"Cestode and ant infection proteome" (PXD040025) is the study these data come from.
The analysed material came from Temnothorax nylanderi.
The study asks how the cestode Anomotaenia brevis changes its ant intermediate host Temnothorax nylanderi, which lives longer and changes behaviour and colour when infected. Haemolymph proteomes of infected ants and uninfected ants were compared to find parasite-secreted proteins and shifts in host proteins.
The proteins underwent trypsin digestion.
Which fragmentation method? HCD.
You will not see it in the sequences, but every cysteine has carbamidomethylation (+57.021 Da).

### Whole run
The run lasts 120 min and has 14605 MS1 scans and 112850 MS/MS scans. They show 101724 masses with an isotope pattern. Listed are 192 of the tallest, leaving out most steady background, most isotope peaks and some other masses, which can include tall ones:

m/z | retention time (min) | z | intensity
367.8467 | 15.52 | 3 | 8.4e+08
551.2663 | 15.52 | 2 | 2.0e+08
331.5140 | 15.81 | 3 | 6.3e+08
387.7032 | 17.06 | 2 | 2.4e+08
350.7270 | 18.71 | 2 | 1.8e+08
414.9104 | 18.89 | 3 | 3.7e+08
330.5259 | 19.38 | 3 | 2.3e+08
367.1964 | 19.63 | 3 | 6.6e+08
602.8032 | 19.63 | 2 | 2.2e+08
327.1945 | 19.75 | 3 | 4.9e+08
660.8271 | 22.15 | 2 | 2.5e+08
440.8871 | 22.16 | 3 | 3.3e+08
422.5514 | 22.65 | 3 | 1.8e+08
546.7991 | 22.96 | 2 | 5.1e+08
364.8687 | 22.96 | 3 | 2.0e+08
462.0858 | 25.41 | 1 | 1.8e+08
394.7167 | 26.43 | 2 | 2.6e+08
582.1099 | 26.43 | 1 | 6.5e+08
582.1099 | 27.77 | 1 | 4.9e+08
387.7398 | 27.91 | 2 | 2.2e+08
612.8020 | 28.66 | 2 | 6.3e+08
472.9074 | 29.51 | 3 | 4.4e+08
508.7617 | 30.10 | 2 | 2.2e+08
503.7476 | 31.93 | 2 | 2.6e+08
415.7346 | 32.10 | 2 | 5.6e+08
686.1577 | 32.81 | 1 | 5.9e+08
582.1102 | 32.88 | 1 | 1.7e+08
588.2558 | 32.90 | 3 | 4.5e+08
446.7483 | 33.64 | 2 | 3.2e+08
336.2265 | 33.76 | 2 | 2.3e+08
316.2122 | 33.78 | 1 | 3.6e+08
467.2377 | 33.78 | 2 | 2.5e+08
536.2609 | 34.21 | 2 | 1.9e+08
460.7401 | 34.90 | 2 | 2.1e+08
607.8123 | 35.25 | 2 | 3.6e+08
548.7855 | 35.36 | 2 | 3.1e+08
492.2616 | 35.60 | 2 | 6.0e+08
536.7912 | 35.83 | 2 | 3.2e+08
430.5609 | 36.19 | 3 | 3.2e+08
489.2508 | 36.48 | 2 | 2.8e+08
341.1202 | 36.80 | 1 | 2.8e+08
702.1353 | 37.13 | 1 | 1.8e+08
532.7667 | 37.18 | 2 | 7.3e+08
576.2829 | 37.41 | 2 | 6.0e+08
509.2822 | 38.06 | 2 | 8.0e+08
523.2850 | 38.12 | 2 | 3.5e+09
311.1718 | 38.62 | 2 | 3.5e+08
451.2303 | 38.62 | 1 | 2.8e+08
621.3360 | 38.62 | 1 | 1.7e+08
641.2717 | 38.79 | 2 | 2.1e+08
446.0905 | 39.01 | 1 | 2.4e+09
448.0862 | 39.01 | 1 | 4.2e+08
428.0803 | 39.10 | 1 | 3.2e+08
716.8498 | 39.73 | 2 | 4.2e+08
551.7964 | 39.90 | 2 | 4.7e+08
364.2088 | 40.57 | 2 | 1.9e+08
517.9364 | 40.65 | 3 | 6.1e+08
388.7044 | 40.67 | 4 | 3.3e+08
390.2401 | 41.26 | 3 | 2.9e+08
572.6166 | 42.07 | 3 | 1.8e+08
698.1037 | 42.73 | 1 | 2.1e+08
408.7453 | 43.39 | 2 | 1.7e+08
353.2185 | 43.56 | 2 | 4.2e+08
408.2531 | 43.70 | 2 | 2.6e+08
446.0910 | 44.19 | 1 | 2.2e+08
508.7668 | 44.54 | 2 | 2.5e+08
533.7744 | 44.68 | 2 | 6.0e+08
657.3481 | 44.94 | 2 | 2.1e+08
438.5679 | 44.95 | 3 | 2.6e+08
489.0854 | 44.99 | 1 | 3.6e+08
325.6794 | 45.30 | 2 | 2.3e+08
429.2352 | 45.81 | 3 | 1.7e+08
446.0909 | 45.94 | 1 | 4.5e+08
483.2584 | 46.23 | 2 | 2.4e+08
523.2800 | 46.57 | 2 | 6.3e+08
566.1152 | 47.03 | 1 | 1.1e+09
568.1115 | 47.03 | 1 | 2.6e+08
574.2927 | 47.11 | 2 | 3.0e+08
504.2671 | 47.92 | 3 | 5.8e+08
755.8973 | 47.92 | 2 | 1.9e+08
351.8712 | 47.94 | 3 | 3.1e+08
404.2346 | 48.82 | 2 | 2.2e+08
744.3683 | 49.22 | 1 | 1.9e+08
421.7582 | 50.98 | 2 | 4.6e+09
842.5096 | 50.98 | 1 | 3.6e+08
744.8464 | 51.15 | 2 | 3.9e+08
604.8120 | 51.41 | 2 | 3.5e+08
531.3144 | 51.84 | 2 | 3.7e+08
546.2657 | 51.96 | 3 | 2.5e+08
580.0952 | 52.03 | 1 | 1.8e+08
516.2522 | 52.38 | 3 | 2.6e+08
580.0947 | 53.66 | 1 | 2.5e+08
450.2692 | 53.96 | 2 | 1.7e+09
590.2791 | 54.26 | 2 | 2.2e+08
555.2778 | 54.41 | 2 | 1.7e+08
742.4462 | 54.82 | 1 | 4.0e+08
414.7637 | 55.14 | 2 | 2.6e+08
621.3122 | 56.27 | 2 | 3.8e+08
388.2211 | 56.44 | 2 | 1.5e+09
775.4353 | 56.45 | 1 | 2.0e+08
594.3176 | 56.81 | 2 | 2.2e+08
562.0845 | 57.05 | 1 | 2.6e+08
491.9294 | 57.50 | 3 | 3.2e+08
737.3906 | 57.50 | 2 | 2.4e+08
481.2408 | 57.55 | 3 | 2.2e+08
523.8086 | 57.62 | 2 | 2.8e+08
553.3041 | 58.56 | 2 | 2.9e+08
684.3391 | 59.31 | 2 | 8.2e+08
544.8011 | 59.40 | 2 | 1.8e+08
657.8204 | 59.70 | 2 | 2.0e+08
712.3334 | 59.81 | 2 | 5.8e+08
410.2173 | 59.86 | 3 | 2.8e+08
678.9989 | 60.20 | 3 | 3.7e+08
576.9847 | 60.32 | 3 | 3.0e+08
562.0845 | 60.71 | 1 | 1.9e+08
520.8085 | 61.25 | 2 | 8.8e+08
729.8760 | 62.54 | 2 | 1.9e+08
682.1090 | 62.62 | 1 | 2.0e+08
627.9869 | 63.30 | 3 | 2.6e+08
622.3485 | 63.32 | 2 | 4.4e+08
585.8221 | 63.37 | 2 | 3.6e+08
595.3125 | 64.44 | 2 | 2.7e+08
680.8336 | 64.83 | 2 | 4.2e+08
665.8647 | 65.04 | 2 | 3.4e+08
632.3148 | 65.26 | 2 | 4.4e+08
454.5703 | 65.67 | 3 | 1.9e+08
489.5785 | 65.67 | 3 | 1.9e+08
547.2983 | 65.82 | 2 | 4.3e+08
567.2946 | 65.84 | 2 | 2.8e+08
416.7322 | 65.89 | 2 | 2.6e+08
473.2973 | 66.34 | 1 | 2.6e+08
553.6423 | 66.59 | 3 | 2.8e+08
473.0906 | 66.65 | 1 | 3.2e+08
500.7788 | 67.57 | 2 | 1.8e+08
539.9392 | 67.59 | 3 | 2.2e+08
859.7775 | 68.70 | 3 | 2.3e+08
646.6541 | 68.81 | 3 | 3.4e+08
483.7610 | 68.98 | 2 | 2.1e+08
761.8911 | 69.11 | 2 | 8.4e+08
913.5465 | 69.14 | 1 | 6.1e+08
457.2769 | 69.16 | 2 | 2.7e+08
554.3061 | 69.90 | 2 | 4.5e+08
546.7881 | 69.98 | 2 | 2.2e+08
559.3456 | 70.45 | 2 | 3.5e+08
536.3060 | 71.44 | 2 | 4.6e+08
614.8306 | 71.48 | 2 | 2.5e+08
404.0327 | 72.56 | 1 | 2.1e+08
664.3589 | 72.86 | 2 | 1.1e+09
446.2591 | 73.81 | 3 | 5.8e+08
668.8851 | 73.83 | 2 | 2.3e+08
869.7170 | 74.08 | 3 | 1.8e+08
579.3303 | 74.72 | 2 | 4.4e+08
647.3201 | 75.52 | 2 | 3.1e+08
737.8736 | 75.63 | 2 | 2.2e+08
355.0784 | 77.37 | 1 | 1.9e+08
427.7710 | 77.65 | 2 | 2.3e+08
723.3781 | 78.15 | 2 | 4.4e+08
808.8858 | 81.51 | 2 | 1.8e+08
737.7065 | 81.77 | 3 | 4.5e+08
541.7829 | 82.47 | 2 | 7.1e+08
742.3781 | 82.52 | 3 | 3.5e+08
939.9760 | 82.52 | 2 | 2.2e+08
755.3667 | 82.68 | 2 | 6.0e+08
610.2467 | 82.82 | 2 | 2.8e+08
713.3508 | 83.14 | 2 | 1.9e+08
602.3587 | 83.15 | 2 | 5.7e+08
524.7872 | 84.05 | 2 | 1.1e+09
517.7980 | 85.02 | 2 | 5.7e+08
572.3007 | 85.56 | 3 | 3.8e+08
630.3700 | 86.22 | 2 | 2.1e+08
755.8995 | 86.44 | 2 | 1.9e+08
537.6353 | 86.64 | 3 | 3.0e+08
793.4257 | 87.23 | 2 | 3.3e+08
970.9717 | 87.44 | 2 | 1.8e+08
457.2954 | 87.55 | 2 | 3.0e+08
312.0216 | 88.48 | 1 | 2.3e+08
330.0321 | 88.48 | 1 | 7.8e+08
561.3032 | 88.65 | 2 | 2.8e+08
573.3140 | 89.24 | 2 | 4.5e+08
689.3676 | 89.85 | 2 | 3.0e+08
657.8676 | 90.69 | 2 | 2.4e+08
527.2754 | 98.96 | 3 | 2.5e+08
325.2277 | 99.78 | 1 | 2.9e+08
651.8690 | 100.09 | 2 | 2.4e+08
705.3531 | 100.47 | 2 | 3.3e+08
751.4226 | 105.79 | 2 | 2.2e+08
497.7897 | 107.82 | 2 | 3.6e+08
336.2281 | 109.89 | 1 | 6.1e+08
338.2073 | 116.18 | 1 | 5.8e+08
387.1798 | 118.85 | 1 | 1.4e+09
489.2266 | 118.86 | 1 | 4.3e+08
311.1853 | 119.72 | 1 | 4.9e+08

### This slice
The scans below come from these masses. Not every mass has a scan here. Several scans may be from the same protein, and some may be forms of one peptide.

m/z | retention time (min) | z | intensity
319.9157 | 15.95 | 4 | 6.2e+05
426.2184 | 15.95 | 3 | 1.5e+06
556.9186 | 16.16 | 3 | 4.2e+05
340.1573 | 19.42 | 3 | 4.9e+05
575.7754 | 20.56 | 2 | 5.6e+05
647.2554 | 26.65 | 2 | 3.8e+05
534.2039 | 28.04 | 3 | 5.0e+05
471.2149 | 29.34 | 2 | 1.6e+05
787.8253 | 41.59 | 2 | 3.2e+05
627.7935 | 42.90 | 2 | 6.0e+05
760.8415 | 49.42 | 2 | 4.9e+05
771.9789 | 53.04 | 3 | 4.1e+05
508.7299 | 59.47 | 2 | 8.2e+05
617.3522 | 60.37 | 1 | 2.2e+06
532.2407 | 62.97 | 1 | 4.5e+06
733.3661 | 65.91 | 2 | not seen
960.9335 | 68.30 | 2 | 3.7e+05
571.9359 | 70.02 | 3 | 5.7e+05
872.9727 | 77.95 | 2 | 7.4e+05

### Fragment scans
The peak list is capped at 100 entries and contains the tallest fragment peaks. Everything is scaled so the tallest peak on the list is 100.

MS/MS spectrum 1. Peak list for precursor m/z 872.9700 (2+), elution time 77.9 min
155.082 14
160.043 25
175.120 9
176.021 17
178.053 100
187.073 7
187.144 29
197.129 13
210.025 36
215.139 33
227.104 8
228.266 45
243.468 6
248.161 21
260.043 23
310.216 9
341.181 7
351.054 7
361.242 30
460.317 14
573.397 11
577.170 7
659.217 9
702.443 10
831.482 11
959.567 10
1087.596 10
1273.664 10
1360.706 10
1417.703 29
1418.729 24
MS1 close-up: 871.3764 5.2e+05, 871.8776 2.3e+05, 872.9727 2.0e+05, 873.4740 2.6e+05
Sequences that fit:
* LTIGSGEQQEELVLTK (near certain)
Source protein: Hemocytin (DBV15_02165, A0A4S2JUD3, Temnothorax longispinosus)
Ions assigned: [(187.073, "internal GE"), (187.144, "a2+"), (197.129, "b2-H2O+"), (215.139, "b2+"), (248.161, "y2+"), (310.216, "b3-H2O+"), (361.242, "y3+"), (460.317, "y4+"), (573.397, "y5+"), (702.443, "y6+"), (831.482, "y7+"), (1087.596, "y9+"), (1273.664, "y11+"), (1360.706, "y12+"), (1417.703, "y13+")]

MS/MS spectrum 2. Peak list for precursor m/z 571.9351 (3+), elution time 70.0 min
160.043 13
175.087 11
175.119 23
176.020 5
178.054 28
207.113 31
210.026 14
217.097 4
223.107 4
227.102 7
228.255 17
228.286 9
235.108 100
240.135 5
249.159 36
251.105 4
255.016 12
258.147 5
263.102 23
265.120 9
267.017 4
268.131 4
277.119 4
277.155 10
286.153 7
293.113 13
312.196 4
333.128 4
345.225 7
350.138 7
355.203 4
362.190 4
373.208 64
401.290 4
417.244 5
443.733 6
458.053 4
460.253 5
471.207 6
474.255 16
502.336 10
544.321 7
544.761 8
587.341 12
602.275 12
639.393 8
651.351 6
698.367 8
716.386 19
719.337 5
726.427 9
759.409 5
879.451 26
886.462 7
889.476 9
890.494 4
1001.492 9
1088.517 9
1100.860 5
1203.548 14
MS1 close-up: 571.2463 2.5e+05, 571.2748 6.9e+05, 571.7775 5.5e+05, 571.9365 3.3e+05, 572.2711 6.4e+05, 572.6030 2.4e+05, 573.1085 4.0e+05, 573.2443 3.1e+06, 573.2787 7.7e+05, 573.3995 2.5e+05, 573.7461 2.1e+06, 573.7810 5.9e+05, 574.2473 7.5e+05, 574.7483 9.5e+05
Sequences that fit:
* IYSFDSDCSHTLLR (near certain)
Source protein: Hemocytin (DBV15_02165, A0A4S2JUD3, Temnothorax longispinosus)
Ions assigned: [(175.119, "y1+"), (249.159, "a2+"), (277.155, "b2+"), (350.138, "internal SFD"), (355.203, "y6-NH3++"), (401.290, "y3+"), (443.733, "y7++"), (502.336, "y4+"), (544.761, "y9++"), (602.275, "y10++"), (639.393, "y5+"), (726.427, "y6+"), (886.462, "y7+"), (1001.492, "y8+"), (1088.517, "y9+"), (1203.548, "y10+")]
Probably co-isolated: DFYELTPEK, 2+, precursor 571.27. Ions: b2+ 263.102, y3+ 373.208, y4+ 474.255, y5+ 587.341, y6+ 716.386, y7+ 879.451

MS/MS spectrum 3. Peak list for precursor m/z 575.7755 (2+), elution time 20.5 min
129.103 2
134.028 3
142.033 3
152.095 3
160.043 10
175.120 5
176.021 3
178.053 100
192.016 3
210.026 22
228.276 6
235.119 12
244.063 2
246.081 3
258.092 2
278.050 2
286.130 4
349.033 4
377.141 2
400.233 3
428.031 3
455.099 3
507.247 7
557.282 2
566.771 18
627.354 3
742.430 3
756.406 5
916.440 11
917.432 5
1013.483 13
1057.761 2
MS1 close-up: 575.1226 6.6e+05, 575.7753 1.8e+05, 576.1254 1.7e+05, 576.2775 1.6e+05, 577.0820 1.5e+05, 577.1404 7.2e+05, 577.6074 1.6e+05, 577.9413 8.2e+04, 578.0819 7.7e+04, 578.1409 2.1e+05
Sequences that fit:
* HPCELNPQR (near certain)
Source protein: Hemocytin (DBV15_02165, A0A4S2JUD3, Temnothorax longispinosus)
Ions assigned: [(175.120, "y1+"), (235.119, "b2+"), (377.141, "b3-H2O+"), (400.233, "y3+"), (507.247, "y8++"), (566.771, "p-H2O++"), (627.354, "y5+"), (756.406, "y6+"), (916.440, "y7+"), (1013.483, "y8+")]

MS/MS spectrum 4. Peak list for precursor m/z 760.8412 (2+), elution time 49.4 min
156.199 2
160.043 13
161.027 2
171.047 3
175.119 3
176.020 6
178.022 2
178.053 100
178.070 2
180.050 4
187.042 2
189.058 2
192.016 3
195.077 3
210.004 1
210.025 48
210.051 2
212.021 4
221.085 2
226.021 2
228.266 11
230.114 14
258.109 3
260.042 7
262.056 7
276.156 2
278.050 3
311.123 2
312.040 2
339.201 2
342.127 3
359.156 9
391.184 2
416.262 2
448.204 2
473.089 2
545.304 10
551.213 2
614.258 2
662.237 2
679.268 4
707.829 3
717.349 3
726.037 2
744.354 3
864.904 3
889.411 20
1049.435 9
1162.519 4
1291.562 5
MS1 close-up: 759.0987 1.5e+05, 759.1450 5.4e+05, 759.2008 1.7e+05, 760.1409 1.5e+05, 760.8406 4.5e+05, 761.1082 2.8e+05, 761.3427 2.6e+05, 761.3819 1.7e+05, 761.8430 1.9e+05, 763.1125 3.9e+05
Sequences that fit:
* TQELCPLQCDEK (near certain)
Source protein: Hemocytin (DBV15_02165, A0A4S2JUD3, Temnothorax longispinosus)
Ions assigned: [(230.114, "b2+"), (276.156, "y2+"), (339.201, "internal PLQ"), (342.127, "b3-NH3+"), (359.156, "b3+"), (391.184, "y3+"), (551.213, "y4+"), (614.258, "b5-H2O+"), (662.237, "y5-NH3+"), (679.268, "y5+"), (889.411, "y7+"), (1049.435, "y8+"), (1162.519, "y9+"), (1291.562, "y10+")]

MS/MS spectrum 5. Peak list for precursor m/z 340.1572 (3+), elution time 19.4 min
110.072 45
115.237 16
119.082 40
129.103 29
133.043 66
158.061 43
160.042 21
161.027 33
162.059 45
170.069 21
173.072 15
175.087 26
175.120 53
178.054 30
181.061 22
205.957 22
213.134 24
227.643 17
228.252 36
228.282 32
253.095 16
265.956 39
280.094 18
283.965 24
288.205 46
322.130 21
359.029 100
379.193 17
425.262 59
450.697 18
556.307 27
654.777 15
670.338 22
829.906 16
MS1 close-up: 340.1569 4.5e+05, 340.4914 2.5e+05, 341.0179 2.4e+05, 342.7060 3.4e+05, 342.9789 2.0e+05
Sequences that fit:
* TCSNMHIR (near certain)
Source protein: Hemocytin (DBV15_02165, A0A4S2JUD3, Temnothorax longispinosus)
Ions assigned: [(110.072, "H immonium"), (133.043, "C(cam) immonium"), (175.120, "y1+"), (213.134, "y3++"), (288.205, "y2+"), (379.193, "y6++"), (425.262, "y3+"), (450.697, "y7-NH3++"), (556.307, "y4+"), (670.338, "y5+")]

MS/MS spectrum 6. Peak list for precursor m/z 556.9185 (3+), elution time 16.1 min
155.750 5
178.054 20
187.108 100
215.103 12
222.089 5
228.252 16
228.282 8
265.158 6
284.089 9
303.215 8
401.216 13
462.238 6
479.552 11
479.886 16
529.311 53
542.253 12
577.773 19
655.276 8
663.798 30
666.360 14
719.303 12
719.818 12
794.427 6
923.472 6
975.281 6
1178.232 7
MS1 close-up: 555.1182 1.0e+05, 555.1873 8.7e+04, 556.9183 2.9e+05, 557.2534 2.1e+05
Sequences that fit:
* DVQGDACEQHPERK (near certain)
Source protein: Hemocytin (DBV15_02165, A0A4S2JUD3, Temnothorax longispinosus)
Ions assigned: [(187.108, "a2+"), (215.103, "b2+"), (265.158, "y4++"), (303.215, "y2+"), (462.238, "y7++"), (529.311, "y4+"), (542.253, "y8++"), (577.773, "y9++"), (655.276, "y11-NH3++"), (663.798, "y11++"), (666.360, "y5+"), (719.303, "y12-NH3++"), (794.427, "y6+"), (923.472, "y7+")]

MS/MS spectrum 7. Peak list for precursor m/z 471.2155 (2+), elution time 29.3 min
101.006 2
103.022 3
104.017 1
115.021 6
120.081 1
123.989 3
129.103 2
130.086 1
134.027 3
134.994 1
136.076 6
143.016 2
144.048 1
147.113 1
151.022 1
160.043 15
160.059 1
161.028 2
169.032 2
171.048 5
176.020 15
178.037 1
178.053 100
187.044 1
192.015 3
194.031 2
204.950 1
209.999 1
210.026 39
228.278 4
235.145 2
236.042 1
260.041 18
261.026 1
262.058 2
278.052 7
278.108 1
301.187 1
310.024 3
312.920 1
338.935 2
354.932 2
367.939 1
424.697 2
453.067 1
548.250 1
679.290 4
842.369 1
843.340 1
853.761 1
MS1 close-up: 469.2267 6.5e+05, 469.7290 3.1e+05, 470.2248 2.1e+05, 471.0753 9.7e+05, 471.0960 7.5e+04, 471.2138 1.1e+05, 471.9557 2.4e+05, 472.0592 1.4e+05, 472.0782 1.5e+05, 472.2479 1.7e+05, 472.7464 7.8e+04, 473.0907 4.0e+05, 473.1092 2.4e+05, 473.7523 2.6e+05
Sequences that fit:
* VYMSCGPK (very likely)
Source protein: Hemocytin (DBV15_02165, A0A4S2JUD3, Temnothorax longispinosus)
Ions assigned: [(129.103, "y1-H2O+"), (130.086, "y1-NH3+"), (136.076, "Y immonium"), (147.113, "y1+"), (235.145, "a2+"), (301.187, "y3+"), (548.250, "y5+"), (679.290, "y6+")]

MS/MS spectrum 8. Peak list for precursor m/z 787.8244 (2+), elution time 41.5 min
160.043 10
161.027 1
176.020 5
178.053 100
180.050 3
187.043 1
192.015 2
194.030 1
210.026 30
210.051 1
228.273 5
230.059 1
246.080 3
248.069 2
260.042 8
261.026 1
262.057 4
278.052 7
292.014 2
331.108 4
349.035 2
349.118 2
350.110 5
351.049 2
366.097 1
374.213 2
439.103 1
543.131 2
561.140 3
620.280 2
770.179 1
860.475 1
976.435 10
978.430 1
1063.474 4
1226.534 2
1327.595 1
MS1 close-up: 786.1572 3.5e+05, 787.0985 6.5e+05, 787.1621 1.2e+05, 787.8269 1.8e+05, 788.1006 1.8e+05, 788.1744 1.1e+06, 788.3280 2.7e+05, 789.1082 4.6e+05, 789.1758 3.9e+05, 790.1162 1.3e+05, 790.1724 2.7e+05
Sequences that fit:
* CSTYSPCVSTCPR (very likely)
Source protein: Hemocytin (DBV15_02165, A0A4S2JUD3, Temnothorax longispinosus)
Ions assigned: [(230.059, "b2-H2O+"), (248.069, "b2+"), (331.108, "b3-H2O+"), (349.118, "b3+"), (620.280, "y5+"), (976.435, "y8+"), (1063.474, "y9+"), (1226.534, "y10+"), (1327.595, "y11+")]

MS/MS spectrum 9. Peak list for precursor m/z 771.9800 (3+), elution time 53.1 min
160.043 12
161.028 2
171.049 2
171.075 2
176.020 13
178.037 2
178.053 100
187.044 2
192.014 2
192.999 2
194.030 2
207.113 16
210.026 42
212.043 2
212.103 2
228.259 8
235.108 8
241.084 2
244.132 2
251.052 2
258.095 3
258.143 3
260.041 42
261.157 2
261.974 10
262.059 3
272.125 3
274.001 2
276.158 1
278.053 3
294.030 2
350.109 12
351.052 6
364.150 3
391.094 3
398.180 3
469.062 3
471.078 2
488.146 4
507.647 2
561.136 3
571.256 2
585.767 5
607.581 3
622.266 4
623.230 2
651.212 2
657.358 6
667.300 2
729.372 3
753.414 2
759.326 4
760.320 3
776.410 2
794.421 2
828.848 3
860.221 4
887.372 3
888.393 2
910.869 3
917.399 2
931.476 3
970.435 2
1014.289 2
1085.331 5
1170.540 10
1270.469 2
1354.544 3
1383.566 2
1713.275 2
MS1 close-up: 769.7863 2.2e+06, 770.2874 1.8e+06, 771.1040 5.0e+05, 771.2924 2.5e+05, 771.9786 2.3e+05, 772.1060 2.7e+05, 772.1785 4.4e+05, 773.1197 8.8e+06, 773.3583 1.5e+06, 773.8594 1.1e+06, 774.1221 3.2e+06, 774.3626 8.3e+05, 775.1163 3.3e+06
Sequences that fit:
* SFEEPCDDYPSVQHACESR picked at isotope +1 (very likely)
Source protein: a variant or close relative of Hemocytin (DBV15_02165, A0A4S2JUD3, Temnothorax longispinosus)
Ions assigned: [(207.113, "a2+"), (235.108, "b2+"), (364.150, "b3+"), (585.767, "y10++"), (622.266, "y5+"), (667.300, "y11++"), (759.326, "y6+"), (887.372, "y7+"), (910.869, "y15++"), (1170.540, "y10+")]

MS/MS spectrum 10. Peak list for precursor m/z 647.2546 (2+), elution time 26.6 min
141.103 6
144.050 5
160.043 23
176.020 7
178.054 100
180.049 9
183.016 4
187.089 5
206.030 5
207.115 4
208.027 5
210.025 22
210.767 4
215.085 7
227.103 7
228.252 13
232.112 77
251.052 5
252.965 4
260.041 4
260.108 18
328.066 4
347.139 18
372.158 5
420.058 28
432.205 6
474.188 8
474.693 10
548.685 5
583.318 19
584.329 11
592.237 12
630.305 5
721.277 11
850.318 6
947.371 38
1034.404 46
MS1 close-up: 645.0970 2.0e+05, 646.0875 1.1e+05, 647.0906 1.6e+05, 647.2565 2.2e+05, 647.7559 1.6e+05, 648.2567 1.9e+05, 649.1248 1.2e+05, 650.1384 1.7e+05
Sequences that fit:
* CVSPEECPCR (near certain)
Source protein: Hemocytin (DBV15_02165, A0A4S2JUD3, Temnothorax longispinosus)
Ions assigned: [(227.103, "internal PE"), (232.112, "a2+"), (260.108, "b2+"), (347.139, "b3+"), (432.205, "y3+"), (474.188, "y7++"), (592.237, "y4+"), (721.277, "y5+"), (850.318, "y6+"), (947.371, "y7+"), (1034.404, "y8+")]

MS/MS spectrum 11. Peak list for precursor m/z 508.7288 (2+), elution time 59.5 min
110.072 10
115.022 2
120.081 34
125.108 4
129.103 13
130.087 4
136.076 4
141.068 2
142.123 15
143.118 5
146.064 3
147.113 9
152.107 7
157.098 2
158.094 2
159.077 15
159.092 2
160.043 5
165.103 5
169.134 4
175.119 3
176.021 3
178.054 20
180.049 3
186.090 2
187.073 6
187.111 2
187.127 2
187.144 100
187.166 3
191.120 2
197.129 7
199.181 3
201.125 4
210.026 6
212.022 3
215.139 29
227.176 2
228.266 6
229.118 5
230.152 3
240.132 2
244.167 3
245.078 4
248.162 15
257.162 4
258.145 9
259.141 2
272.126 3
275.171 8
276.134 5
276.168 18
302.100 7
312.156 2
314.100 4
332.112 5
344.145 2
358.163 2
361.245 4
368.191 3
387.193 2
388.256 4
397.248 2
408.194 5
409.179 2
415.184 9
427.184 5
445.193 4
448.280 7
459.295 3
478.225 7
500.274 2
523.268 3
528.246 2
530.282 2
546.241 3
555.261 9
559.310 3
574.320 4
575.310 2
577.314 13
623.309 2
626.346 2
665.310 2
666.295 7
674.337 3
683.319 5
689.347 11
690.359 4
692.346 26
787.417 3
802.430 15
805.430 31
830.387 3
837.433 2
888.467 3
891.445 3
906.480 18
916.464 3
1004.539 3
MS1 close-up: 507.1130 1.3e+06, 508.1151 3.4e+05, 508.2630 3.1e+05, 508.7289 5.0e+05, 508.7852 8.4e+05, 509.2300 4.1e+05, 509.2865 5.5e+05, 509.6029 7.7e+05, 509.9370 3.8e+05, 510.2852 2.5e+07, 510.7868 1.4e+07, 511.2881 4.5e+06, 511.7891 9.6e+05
Sequences that fit:
* DAFQFCTK (very likely)
Source protein: Hemocytin (DBV15_02165, A0A4S2JUD3, Temnothorax longispinosus)
Ions assigned: [(120.081, "F immonium"), (129.103, "y1-H2O+"), (130.087, "y1-NH3+"), (147.113, "y1+"), (159.077, "a2+"), (187.073, "b2+"), (230.152, "y2-H2O+"), (248.162, "y2+"), (408.194, "y3+"), (555.261, "y4+"), (665.310, "y5-H2O+"), (666.295, "y5-NH3+"), (683.319, "y5+"), (830.387, "y6+")]

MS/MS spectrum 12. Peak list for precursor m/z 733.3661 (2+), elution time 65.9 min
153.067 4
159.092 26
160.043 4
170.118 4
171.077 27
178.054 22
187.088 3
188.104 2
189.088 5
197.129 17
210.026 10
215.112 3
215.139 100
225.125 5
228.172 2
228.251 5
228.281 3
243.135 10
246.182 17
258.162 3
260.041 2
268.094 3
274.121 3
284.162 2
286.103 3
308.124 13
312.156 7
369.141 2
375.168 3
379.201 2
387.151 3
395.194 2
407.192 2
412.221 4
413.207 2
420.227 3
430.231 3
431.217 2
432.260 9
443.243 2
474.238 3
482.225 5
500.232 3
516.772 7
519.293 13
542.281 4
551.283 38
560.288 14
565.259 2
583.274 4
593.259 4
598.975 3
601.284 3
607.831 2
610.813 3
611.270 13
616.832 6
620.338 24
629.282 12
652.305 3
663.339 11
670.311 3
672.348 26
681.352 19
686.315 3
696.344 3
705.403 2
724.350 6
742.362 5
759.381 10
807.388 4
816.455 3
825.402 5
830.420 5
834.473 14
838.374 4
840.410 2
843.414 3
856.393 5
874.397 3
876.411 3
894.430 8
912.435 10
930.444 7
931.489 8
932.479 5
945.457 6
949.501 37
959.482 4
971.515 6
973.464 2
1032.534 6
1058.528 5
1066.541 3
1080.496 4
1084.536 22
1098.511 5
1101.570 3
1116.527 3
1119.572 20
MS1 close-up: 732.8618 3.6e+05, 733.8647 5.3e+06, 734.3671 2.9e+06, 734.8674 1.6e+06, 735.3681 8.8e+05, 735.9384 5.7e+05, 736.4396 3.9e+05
Sequences that fit:
* SGYVLDAPNGACIK picked at isotope +1 (likely)
Source protein: Hemocytin (DBV15_02165, A0A4S2JUD3, Temnothorax longispinosus) (or a close relative), if the peptide is right
Ions assigned: [(308.124, "b3+"), (407.192, "b4+"), (420.227, "y3+"), (474.238, "y4-NH3+"), (724.350, "p-NH3++"), (759.381, "y7+"), (830.420, "y8+"), (1058.528, "y10+")]

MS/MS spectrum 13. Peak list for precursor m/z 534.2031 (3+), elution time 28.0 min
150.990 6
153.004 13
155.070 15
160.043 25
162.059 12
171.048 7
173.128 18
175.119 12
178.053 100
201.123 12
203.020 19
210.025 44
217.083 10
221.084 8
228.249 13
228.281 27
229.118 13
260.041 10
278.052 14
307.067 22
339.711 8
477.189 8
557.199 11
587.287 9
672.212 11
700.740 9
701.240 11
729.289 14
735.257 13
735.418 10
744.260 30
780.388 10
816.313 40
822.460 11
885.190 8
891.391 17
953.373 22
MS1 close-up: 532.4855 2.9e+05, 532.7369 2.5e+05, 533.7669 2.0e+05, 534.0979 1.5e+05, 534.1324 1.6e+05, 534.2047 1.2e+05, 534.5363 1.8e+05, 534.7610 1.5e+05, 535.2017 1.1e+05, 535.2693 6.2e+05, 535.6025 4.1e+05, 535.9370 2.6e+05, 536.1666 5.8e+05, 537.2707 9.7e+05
Sequences that fit:
* ISGDDCHSCFCSR (near certain)
Source protein: Hemocytin (DBV15_02165, A0A4S2JUD3, Temnothorax longispinosus)
Ions assigned: [(173.128, "a2+"), (175.119, "y1+"), (201.123, "b2+"), (477.189, "y7++"), (557.199, "y8++"), (700.740, "y11++"), (701.240, "y11++ M+1"), (729.289, "y5+"), (735.257, "y12-H2O++"), (744.260, "y12++"), (816.313, "y6+"), (953.373, "y7+")]

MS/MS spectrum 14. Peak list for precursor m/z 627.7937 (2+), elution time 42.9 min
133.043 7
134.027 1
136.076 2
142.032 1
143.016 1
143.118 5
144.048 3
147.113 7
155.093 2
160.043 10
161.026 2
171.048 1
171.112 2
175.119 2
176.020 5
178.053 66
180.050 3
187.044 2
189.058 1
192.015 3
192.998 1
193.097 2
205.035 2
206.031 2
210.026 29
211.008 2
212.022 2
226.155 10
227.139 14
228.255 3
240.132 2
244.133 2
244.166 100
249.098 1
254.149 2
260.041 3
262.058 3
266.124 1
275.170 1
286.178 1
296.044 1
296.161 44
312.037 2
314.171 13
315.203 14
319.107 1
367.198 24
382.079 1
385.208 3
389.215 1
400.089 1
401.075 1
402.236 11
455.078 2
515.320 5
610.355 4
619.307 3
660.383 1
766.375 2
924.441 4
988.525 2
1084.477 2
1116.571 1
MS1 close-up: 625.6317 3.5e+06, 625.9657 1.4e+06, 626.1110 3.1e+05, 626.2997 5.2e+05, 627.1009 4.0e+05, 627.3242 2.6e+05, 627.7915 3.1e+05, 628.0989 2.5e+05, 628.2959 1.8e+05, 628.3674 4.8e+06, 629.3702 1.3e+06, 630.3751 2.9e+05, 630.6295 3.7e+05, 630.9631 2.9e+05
Sequences that fit:
* GLCGTFTENQK (very likely)
Source protein: Hemocytin (DBV15_02165, A0A4S2JUD3, Temnothorax longispinosus)
Ions assigned: [(133.043, "C(cam) immonium"), (143.118, "a2+"), (147.113, "y1+"), (171.112, "b2+"), (275.170, "y2+"), (389.215, "y3+"), (619.307, "y5+"), (766.375, "y6+"), (924.441, "y8+"), (1084.477, "y9+")]

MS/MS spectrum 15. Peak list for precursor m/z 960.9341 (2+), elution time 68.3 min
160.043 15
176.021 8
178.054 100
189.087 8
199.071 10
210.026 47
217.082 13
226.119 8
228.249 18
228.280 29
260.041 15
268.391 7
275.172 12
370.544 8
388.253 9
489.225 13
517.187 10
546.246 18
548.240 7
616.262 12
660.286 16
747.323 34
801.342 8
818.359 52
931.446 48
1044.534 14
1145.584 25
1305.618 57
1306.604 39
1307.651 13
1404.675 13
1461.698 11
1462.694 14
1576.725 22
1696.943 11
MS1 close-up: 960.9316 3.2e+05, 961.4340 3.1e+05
Sequences that fit:
* DTQDGVCTIIASNGPGCR (near certain)
Source protein: Hemocytin (DBV15_02165, A0A4S2JUD3, Temnothorax longispinosus)
Ions assigned: [(189.087, "a2+"), (199.071, "b2-H2O+"), (217.082, "b2+"), (489.225, "y4+"), (517.187, "b5+"), (546.246, "y5+"), (616.262, "b6+"), (660.286, "y6+"), (747.323, "y7+"), (801.342, "y8-NH3+"), (818.359, "y8+"), (931.446, "y9+"), (1044.534, "y10+"), (1145.584, "y11+"), (1305.618, "y12+"), (1404.675, "y13+"), (1461.698, "y14+"), (1462.694, "y14+ M+1"), (1576.725, "y15+")]

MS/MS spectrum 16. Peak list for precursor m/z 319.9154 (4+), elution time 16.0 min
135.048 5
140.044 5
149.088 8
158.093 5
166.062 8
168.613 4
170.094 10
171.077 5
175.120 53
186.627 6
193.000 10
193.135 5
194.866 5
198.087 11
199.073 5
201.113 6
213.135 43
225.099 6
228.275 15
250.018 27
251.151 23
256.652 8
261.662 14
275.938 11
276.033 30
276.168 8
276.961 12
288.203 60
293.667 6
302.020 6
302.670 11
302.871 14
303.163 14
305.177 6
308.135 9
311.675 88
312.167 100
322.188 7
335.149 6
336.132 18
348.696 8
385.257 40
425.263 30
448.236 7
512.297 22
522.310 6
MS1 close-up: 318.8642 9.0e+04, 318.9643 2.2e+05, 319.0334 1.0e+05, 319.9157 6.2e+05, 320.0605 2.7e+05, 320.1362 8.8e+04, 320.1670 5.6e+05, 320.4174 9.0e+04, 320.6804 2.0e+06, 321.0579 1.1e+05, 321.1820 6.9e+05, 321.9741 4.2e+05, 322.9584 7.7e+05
Sequences that fit:
* IHGSDASSHPIR (near certain)
Source protein: Hemocytin (DBV15_02165, A0A4S2JUD3, Temnothorax longispinosus)
Ions assigned: [(158.093, "y1-NH3+"), (175.120, "y1+"), (193.135, "y3++"), (251.151, "b2+"), (261.662, "y4++"), (288.203, "y2+"), (305.177, "y5++"), (348.696, "y6++"), (385.257, "y3+"), (522.310, "y4+")]

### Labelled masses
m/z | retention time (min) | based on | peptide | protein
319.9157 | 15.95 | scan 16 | IHGSDASSHPIR | Hemocytin (A0A4S2JUD3)
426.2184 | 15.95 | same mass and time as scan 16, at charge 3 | IHGSDASSHPIR | Hemocytin (A0A4S2JUD3)
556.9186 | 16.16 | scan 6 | DVQGDACEQHPERK | Hemocytin (A0A4S2JUD3)
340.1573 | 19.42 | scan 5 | TCSNMHIR | Hemocytin (A0A4S2JUD3)
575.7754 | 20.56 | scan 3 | HPCELNPQR | Hemocytin (A0A4S2JUD3)
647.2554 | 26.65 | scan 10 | CVSPEECPCR | Hemocytin (A0A4S2JUD3)
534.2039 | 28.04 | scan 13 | ISGDDCHSCFCSR | Hemocytin (A0A4S2JUD3)
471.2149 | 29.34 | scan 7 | VYMSCGPK | Hemocytin (A0A4S2JUD3)
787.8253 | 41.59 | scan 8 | CSTYSPCVSTCPR | Hemocytin (A0A4S2JUD3)
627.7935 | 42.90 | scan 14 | GLCGTFTENQK | Hemocytin (A0A4S2JUD3)
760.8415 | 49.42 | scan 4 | TQELCPLQCDEK | Hemocytin (A0A4S2JUD3)
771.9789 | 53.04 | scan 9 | SFEEPCDDYPSVQHACESR picked at isotope +1 | a variant or close relative of Hemocytin (A0A4S2JUD3)
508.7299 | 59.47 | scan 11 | DAFQFCTK | Hemocytin (A0A4S2JUD3)
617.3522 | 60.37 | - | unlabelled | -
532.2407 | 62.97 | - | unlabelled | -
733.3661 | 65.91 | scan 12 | SGYVLDAPNGACIK picked at isotope +1 (uncertain) | Hemocytin (A0A4S2JUD3) (or a close relative), if the peptide is right
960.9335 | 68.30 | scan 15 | DTQDGVCTIIASNGPGCR | Hemocytin (A0A4S2JUD3)
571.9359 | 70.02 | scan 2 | IYSFDSDCSHTLLR | Hemocytin (A0A4S2JUD3)
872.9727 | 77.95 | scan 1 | LTIGSGEQQEELVLTK | Hemocytin (A0A4S2JUD3)

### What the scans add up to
- Scans 1, 2, 3, 4, 5, 6, 7, 8, 9, 10, 11, 13, 14, 15 and 16: 15 peptides of Hemocytin (DBV15_02165, A0A4S2JUD3, Temnothorax longispinosus) or of its close relatives. Scan 12 may belong here too.